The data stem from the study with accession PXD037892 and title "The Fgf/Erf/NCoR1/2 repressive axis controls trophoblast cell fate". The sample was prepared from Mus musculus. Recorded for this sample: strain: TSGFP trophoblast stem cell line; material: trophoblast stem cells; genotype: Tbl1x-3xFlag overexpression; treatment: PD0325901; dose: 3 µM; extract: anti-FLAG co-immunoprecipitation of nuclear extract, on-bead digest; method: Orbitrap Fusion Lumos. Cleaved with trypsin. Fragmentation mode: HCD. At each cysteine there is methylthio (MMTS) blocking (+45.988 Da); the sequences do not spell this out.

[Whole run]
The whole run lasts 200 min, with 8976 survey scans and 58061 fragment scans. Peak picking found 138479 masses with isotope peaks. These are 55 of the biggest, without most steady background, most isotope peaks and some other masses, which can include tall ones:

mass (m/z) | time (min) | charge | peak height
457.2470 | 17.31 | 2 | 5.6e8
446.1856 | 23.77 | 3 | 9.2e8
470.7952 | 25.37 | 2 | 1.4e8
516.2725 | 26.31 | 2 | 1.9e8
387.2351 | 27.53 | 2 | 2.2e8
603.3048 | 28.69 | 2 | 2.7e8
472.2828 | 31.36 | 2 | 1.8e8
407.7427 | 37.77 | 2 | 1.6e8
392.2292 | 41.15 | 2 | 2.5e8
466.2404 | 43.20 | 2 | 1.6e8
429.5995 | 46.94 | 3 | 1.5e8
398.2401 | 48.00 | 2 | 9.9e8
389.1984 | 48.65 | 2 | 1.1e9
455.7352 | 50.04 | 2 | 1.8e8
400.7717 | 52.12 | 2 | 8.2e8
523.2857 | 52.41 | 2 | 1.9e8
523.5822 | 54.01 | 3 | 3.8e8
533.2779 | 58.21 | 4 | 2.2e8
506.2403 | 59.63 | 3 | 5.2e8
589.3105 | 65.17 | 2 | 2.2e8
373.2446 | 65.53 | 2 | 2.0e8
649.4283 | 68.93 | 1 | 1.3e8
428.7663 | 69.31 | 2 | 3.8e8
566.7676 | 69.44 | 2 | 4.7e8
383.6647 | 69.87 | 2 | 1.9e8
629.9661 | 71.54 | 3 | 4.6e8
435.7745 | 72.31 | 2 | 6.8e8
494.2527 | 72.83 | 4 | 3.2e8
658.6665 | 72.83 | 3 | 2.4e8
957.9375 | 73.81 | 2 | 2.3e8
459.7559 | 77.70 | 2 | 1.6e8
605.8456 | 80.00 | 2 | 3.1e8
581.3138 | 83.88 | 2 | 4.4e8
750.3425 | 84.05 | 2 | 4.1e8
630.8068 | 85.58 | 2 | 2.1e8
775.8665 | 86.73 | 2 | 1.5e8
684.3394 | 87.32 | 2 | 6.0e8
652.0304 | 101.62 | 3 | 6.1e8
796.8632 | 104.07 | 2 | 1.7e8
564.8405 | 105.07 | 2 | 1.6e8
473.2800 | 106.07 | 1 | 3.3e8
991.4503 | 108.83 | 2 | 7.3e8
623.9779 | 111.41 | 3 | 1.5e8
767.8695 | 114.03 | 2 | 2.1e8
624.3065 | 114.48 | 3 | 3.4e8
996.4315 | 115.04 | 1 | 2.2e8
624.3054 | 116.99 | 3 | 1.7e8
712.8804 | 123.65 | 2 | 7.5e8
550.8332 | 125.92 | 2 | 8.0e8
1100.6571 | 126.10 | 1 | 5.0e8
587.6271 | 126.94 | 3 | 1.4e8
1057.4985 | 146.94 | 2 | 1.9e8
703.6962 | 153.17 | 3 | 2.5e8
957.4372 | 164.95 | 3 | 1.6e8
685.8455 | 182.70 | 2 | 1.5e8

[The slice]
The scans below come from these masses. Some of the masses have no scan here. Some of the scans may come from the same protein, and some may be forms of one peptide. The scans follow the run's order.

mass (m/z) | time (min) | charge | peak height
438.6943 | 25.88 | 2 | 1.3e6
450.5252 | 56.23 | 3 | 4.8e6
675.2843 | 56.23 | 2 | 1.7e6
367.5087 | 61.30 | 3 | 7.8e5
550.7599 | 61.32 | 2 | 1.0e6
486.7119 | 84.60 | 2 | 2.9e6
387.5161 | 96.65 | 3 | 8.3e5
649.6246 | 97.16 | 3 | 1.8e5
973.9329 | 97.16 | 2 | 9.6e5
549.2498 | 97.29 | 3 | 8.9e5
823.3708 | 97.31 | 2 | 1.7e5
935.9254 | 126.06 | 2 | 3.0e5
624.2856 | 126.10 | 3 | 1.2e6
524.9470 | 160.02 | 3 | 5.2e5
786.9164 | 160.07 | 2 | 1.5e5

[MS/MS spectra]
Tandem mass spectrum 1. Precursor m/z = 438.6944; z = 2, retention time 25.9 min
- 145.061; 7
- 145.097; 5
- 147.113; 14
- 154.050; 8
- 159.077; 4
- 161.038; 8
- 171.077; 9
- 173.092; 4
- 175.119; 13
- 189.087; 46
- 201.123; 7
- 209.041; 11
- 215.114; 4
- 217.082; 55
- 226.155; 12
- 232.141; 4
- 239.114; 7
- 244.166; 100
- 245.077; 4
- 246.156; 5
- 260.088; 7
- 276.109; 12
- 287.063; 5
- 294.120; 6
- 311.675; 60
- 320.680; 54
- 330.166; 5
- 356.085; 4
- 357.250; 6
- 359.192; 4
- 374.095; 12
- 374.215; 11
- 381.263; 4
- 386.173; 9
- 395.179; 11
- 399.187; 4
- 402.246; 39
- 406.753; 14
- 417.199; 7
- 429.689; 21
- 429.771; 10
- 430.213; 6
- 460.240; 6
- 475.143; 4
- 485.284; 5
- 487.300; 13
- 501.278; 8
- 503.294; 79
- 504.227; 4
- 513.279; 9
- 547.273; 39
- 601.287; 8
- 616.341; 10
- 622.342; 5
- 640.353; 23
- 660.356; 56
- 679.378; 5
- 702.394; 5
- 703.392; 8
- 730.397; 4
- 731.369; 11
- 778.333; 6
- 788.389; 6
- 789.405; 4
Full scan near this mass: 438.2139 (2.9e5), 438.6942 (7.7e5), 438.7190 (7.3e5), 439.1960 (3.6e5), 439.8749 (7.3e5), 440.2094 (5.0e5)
Annotation:
503.294 y5
311.675 y6-H2O++
320.680 y6++
402.246 y4
640.353 y6
429.689 prec-H2O++
175.119 y1
374.095 b3
209.041 a2
395.179 y7++
386.173 y7-H2O++
622.342 y6-H2O
485.284 y5-H2O
356.085 b3-H2O
475.143 b4
215.114 y2-NH3
232.141 y2
Top candidate: SCHTGLGR
Confidence: high, 99%
Could also be: nothing close
Protein: Serotransferrin (Tf, Q921I1) (or a close relative)
Looks chimeric with: SEISTDPK, 2+, precursor 438.72. Ions: y1 147.113, b2 217.082, y2 244.166, b3 330.166, y3 359.192, b4 417.199, y4 460.240, y5 547.273, y6 660.356

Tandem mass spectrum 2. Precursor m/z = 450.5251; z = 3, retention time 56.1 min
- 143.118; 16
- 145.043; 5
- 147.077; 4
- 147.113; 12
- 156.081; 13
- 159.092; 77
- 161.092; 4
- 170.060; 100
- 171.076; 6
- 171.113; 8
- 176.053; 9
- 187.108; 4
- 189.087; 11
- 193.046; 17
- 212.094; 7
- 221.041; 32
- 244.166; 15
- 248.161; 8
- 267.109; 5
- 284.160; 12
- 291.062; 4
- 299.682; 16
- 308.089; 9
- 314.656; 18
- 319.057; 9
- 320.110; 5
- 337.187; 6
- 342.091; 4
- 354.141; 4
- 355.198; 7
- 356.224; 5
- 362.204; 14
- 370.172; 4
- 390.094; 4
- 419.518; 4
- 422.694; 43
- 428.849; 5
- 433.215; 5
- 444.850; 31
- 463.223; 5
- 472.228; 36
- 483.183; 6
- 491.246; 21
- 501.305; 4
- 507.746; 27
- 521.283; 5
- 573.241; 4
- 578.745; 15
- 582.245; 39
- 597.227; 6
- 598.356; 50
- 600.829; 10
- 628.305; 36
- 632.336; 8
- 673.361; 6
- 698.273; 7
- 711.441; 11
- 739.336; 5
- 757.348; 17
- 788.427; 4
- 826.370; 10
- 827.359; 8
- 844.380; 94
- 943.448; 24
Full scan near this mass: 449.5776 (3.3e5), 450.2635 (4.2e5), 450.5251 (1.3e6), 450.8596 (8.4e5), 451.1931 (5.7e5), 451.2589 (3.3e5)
Annotation:
844.380 y7
159.092 Imm-W
422.694 y7++
582.245 y10++
628.305 y5
472.228 y8++
221.041 internal CA
444.850 prec-NH3+++
507.746 y9++
943.448 y8
491.246 y4
314.656 y5++
193.046 internal CA-CO
757.348 y6
143.118 internal AV-CO
362.204 y3
147.113 y1
826.370 y7-H2O
308.089 a2
171.113 internal AV
827.359 y7-NH3
248.161 y2
483.183 internal SEHE
463.223 y8-H2O++
320.110 internal CAV
267.109 internal EH
739.336 y6-H2O
573.241 y10-H2O++
370.172 y6-H2O++
354.141 internal SEH
187.108 internal VS
Top candidate: WCAVSEHENTK
Confidence: high, 99%
Could also be: nothing close
Protein: Serotransferrin (Tf, Q921I1)

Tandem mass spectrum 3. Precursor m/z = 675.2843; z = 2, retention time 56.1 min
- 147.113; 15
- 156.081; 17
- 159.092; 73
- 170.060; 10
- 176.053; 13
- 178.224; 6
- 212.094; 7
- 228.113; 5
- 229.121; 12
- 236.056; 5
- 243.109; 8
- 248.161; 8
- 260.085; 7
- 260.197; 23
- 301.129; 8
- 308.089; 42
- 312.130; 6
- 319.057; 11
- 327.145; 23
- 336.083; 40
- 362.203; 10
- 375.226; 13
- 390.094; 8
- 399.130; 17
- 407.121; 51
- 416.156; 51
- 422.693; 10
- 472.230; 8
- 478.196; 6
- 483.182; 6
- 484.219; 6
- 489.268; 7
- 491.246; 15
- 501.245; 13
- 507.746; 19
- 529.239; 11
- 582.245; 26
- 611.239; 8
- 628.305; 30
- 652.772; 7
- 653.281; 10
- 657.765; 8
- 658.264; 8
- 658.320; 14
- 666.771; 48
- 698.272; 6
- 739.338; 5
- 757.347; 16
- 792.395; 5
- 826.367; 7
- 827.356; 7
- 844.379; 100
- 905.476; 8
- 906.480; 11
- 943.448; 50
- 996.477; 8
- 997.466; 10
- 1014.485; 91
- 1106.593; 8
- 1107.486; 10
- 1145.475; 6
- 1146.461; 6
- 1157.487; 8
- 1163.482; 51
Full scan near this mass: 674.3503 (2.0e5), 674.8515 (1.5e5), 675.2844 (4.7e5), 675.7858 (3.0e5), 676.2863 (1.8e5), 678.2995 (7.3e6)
Same neutral mass as scan 2, in a different charge state and at about the same time. The peaks in common include that scan's y5, y6, y7, y7++, y8, y8++, y9++ and y10++.
Annotation:
844.379 y7
1014.485 y9
159.092 Imm-W
407.121 b3
1163.482 y10
943.448 y8
666.771 prec-NH3++
308.089 a2
336.083 b2
628.305 y5
582.245 y10++
507.746 y9++
757.347 y6
147.113 y1
491.246 y4
997.466 y9-NH3
362.203 y3
422.693 y7++
996.477 y9-H2O
248.161 y2
472.230 y8++
826.367 y7-H2O
827.356 y7-NH3
483.182 internal SEHE
1146.461 y10-NH3
1145.475 y10-H2O
739.338 y6-H2O
Top candidate: WCAVSEHENTK
Confidence: high, 99%
Could also be: nothing close
Protein: Serotransferrin (Tf, Q921I1)

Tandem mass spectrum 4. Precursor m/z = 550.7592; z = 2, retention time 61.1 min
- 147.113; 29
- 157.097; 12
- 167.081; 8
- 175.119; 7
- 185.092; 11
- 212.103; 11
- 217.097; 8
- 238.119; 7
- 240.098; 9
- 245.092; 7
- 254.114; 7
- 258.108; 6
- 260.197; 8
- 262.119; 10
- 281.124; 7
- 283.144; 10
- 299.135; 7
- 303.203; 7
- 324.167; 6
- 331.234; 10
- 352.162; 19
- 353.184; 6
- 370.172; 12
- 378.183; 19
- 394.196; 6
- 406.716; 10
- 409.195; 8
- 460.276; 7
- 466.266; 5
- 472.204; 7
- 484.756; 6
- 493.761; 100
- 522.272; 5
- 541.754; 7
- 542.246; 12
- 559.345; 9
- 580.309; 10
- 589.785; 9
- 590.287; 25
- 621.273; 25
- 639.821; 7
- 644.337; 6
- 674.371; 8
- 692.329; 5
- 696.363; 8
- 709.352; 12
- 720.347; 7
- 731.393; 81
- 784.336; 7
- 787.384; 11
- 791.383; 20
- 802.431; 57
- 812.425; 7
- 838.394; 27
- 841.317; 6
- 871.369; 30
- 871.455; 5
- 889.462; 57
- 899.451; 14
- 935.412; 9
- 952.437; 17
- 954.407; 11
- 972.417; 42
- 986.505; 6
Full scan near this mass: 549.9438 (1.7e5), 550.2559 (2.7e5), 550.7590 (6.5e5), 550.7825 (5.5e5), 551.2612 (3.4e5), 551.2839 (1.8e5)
Annotation:
972.417 y8
871.369 y7
147.113 y1
621.273 y5
542.246 prec-NH3++
954.407 b8
260.197 y2
409.195 y3
541.754 prec-H2O++
784.336 y6
841.317 b7
692.329 b6
Top candidate: KTSYPDCIK
Confidence: high, 99%
Could also be: nothing close
Protein: Serotransferrin (Tf, Q921I1)
Looks chimeric with: GGPSAGDVEAIK, 2+, precursor 550.78. Ions: b3 212.103, b4 299.135, y3 331.234, b5 370.172, y4 460.276, y5 559.345, y6 674.371, y7 731.393, y8 802.431, y9 889.462

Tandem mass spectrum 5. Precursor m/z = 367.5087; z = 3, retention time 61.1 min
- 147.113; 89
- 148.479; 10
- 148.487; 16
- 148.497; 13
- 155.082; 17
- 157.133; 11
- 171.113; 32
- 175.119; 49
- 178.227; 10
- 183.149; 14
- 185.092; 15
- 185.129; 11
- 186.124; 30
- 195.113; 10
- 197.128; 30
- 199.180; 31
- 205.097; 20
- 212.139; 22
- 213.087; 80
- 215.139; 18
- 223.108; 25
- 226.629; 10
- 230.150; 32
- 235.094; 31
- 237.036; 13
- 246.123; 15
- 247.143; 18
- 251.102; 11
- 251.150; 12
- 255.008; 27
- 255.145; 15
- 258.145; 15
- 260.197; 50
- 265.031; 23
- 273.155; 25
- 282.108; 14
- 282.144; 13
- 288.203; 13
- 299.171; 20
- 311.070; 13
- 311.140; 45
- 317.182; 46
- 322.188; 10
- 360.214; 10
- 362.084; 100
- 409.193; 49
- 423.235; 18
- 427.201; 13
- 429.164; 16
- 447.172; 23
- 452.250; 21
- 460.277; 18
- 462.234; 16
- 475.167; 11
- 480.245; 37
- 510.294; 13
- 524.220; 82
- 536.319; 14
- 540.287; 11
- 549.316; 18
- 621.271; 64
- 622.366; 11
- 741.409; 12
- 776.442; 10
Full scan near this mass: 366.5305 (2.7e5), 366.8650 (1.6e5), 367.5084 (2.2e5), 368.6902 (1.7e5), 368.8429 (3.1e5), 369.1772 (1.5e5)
The same neutral mass as scan 4, in a different charge state and at about the same time. The peaks in common include scan 4's y1, y2, y3 and y5.
Annotation:
362.084 internal PDC
147.113 y1
524.220 y4
621.271 y5
260.197 y2
409.193 y3
317.182 b3
311.140 y5++
480.245 b4
230.150 b2
212.139 b2-H2O
452.250 a4
299.171 b3-H2O
462.234 b4-H2O
475.167 internal PDCI
Top candidate: KTSYPDCIK
Confidence: high, 99%
Could also be: nothing close
Protein: Serotransferrin (Tf, Q921I1)

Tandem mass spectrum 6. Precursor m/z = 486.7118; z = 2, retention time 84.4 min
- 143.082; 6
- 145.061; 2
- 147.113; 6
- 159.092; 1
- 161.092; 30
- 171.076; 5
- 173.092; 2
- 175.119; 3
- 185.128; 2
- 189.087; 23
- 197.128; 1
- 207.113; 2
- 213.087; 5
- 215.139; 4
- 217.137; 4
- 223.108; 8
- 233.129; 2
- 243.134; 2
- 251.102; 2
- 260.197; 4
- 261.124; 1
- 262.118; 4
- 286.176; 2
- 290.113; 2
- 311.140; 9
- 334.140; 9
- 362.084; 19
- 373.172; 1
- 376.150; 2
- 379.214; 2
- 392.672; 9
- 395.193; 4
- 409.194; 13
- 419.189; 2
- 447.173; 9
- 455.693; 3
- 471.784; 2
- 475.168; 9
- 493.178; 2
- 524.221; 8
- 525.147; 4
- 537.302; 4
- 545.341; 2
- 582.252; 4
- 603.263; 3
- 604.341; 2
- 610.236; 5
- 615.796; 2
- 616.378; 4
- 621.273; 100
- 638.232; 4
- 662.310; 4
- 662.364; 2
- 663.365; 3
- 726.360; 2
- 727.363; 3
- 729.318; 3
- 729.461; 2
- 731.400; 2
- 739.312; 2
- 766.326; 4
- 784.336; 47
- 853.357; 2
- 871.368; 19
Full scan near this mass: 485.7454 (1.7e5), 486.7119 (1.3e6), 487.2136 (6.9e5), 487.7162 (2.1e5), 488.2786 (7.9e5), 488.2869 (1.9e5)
Compared with scan 4, this peptide measures about 128.09 Da lighter. Shared peaks include scan 4's y1, y2, y3, y5, y6 and y7.
Annotation:
621.273 y5
784.336 y6
161.092 a2
189.087 b2
871.368 y7
362.084 internal PDC
409.194 y3
311.140 y5++
475.168 internal PDCI
392.672 y6++
334.140 b3-H2O
524.221 y4
223.108 internal SY-CO
147.113 y1
213.087 internal PD
171.076 b2-H2O
260.197 y2
766.326 y6-H2O
525.147 internal YPDC
603.263 y5-H2O
376.150 internal YPD
233.129 internal YP-CO
853.357 y7-H2O
251.102 internal SY
261.124 internal YP
Top candidate: TSYPDCIK
Confidence: high, 99%
Could also be: nothing close
Protein: Serotransferrin (Tf, Q921I1)

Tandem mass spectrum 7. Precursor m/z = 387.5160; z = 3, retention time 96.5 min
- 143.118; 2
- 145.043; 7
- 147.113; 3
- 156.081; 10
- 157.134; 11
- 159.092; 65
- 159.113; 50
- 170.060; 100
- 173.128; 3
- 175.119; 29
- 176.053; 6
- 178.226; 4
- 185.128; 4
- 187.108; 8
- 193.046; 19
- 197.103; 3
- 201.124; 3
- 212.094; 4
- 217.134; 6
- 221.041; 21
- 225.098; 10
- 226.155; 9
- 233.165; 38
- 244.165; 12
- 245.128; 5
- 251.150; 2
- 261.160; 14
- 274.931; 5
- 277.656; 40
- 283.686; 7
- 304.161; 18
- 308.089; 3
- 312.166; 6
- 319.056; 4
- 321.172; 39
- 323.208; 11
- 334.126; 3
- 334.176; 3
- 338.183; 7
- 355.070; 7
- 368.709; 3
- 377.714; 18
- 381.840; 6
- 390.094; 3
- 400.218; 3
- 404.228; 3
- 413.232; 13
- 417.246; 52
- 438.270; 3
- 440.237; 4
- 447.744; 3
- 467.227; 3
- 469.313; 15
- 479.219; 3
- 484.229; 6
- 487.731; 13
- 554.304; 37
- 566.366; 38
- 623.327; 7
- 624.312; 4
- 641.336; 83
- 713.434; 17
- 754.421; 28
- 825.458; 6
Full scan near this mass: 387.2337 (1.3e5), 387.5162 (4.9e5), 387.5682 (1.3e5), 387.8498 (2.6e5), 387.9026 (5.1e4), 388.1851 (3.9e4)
Annotation:
641.336 y5
159.092 Imm-W
417.246 y3
277.656 y4++
321.172 y5++
554.304 y4
175.119 y1
754.421 y6
221.041 internal CA
193.046 internal CA-CO
377.714 y6++
304.161 y2
413.232 y7++
487.731 y8++
157.134 internal AL-CO
225.098 internal SH
623.327 y5-H2O
338.183 internal LSH
312.166 y5-H2O++
381.840 prec-NH3+++
825.458 y7
624.312 y5-NH3
185.128 internal AL
404.228 y7-H2O++
334.126 internal CAL
197.103 internal SH-CO
173.128 internal LS-CO
201.124 internal LS
400.218 y3-NH3
368.709 y6-H2O++
479.219 y8-NH3++
467.227 internal SHLE
308.089 a2
251.150 internal HL
Top candidate: WCALSHLER
Confidence: high, 99%
Could also be: nothing close
Protein: Serotransferrin (Tf, Q921I1)

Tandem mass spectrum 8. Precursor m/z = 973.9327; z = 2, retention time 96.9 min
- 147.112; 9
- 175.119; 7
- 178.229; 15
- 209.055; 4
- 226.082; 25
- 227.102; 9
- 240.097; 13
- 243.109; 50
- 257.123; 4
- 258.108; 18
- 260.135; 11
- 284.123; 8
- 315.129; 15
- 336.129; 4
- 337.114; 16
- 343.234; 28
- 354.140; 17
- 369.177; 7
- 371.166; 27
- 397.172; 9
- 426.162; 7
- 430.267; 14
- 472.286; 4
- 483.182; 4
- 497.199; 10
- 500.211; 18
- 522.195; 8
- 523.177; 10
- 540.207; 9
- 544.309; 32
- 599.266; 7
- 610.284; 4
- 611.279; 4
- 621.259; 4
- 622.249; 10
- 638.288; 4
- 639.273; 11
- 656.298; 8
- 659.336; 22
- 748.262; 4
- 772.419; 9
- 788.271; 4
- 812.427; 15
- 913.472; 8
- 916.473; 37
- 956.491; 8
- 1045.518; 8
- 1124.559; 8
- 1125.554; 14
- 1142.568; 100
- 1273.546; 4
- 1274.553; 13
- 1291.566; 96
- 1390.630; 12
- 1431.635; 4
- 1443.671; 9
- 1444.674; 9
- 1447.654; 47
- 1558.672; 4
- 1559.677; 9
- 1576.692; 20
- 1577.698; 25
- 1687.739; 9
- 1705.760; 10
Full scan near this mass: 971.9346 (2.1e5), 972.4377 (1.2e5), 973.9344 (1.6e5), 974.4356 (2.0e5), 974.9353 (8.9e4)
Annotation:
1142.568 y11
1291.566 y12
243.109 b2
1447.654 y14
916.473 y9
544.309 y5
343.234 y3
371.166 b3
1577.698 y15 13C
226.082 b2-NH3
659.336 y6
1576.692 y15
500.211 b4
258.108 internal QE
354.140 b3-NH3
315.129 internal QEG
430.267 y4
240.097 internal QE-H2O
1390.630 y13
639.273 b6-NH3
147.112 y1
1687.739 y16-NH3
772.419 y7
1559.677 y15-NH3
227.102 internal PE
540.207 b5-NH3
656.298 b6
1124.559 y11-H2O
1045.518 y10
284.123 internal PEG
599.266 internal PEGSID
483.182 b4-NH3
788.271 b7-NH3
1273.546 y12-H2O
638.288 b6-H2O
257.123 internal QQ
Top candidate: NQQEGVCPEGSIDNSPVK
Confidence: high, 99%
Could also be: nothing close
Protein: Serotransferrin (Tf, Q921I1)

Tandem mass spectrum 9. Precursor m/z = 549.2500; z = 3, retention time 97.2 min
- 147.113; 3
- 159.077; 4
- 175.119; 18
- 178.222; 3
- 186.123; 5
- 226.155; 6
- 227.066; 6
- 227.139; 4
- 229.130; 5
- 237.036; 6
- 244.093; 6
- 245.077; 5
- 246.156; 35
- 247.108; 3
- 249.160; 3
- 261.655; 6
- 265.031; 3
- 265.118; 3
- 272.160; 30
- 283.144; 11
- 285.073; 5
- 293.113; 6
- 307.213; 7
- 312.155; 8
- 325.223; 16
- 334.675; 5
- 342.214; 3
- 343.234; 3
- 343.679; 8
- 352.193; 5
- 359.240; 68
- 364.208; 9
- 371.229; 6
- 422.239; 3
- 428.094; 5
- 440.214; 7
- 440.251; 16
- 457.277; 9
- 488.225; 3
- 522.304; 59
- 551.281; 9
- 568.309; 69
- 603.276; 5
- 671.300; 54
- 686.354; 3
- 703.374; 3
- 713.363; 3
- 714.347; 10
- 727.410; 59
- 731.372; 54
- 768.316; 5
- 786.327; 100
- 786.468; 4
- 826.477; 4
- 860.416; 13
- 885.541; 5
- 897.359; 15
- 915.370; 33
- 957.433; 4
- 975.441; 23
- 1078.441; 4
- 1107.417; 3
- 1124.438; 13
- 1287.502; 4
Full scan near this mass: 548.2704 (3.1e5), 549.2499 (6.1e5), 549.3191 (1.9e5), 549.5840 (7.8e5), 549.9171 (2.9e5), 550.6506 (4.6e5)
Annotation:
786.327 y6
568.309 b5
359.240 y3
522.304 y4
671.300 y5
731.372 b6
246.156 y2
915.370 y7
975.441 b8
175.119 y1
440.251 b4
325.223 b3
897.359 y7-H2O
860.416 b7
1124.438 b9
714.347 b6-NH3
551.281 b5-NH3
312.155 internal PVD
440.214 internal PVDQ
307.213 b3-H2O
244.093 internal DQ
293.113 internal YE
227.066 internal ED-H2O
261.655 y4++
226.155 b2
237.036 internal DC-CO
428.094 internal DCY
229.130 y2-NH3
603.276 internal PVDQY
768.316 y6-H2O
245.077 internal ED
1078.441 y8
1287.502 b10
957.433 b8-H2O
422.239 b4-H2O
703.374 a6
265.118 internal YE-CO
488.225 b8++
713.363 b6-H2O
265.031 internal DC
1107.417 b9-NH3
342.214 y3-NH3
Top candidate: KPVDQYEDCYLAR
Confidence: high, 99%
Could also be: nothing close
Protein: Serotransferrin (Tf, Q921I1)

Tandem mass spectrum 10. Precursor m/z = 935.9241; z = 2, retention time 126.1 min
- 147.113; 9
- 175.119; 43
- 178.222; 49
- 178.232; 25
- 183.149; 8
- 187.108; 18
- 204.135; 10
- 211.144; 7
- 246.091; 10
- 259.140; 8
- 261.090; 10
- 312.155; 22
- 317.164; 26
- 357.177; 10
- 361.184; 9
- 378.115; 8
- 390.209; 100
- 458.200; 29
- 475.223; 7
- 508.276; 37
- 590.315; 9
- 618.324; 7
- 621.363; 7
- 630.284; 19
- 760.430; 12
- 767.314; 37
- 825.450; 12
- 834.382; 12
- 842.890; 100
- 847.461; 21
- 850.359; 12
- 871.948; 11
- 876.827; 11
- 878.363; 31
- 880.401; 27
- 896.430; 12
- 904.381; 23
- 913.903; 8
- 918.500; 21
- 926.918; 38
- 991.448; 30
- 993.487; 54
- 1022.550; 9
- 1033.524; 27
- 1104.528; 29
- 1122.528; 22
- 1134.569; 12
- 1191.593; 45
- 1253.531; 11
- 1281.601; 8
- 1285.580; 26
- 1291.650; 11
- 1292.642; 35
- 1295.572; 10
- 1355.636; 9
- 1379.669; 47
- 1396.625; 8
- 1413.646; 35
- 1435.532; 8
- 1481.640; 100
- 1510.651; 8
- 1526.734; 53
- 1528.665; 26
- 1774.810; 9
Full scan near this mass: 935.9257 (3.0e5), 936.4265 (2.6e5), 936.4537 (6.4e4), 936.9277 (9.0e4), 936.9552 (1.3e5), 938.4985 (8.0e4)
Annotation:
390.209 y3
842.890 y13++
1481.640 b12
993.487 y8
175.119 y1
926.918 prec-H2O++
767.314 y6
1413.646 y11
878.363 b7
991.448 b8
1104.528 b9
458.200 b4
880.401 y7
1285.580 y10
1528.665 y12
1122.528 y9
834.382 y13-NH3++
1253.531 b10
1396.625 y11-NH3
1510.651 y12-H2O
378.115 internal CLD
259.140 y2-NH3
618.324 y5
Top candidate: ADRDQYELLCLDNTR
Confidence: high, 99%
Could also be: nothing close
Protein: Serotransferrin (Tf, Q921I1)

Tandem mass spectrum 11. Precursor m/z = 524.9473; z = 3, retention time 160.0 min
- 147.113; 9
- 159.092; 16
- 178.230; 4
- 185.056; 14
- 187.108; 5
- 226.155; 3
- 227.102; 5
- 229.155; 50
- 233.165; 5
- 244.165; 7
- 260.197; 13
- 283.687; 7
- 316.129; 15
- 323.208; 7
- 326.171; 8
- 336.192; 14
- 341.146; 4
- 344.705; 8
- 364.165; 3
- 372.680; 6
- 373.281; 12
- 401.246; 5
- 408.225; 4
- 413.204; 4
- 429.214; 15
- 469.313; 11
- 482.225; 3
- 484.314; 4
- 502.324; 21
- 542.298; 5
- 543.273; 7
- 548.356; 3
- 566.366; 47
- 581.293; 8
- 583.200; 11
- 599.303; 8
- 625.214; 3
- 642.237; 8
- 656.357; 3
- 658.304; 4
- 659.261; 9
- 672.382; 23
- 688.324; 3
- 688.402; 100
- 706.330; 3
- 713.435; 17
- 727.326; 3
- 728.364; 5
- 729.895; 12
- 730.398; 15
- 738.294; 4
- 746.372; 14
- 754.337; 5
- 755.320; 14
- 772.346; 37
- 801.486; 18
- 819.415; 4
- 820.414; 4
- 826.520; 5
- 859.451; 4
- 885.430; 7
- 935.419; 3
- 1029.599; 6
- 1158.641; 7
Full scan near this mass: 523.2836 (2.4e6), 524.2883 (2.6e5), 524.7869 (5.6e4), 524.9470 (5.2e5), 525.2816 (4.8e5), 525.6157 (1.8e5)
Annotation:
688.402 y5
772.346 b7
672.382 y11++
502.324 y4
801.486 y6
159.092 Imm-W
730.398 y12++ 13C
316.129 internal WE
429.214 internal IWE
755.320 b7-NH3
336.192 y5-NH3++
260.197 y2
373.281 y3
729.895 y12++
659.261 b6
147.113 y1
344.705 y5++
642.237 b6-NH3
885.430 b8
1158.641 y9
1029.599 y8
542.298 internal LIWE
754.337 b7-H2O
401.246 y6++
484.314 y4-H2O
Top candidate: NN(deam)GKEDLIWEILK
Confidence: high, 98%
Could also be: nothing close
Protein: Serotransferrin (Tf, Q921I1)

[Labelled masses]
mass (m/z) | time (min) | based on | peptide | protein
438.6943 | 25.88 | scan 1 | SCHTGLGR | Tf (or a close relative)
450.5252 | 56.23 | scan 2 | WCAVSEHENTK | Tf
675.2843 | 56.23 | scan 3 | WCAVSEHENTK | Tf
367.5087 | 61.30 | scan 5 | KTSYPDCIK | Tf
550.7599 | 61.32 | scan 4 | KTSYPDCIK | Tf
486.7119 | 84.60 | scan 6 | TSYPDCIK | Tf
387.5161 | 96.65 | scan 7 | WCALSHLER | Tf
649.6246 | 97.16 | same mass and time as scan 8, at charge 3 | NQQEGVCPEGSIDNSPVK | Tf
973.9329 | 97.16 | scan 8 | NQQEGVCPEGSIDNSPVK | Tf
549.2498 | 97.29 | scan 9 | KPVDQYEDCYLAR | Tf
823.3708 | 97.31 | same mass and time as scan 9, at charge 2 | KPVDQYEDCYLAR | Tf
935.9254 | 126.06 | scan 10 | ADRDQYELLCLDNTR | Tf
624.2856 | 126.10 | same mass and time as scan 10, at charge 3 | ADRDQYELLCLDNTR | Tf
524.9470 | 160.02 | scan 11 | NN(deam)GKEDLIWEILK | Tf
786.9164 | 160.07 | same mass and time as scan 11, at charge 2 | NN(deam)GKEDLIWEILK | Tf

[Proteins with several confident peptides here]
- Scans 1, 2, 3, 4, 5, 6, 7, 8, 9, 10 and 11: 9 peptides of Serotransferrin (Tf, Q921I1). These scans cover residues 27-37, 61-69, 136-143, 237-264, 275-287 and 344-370 of its 697 residues. 1 of the peptides could also come from a close relative.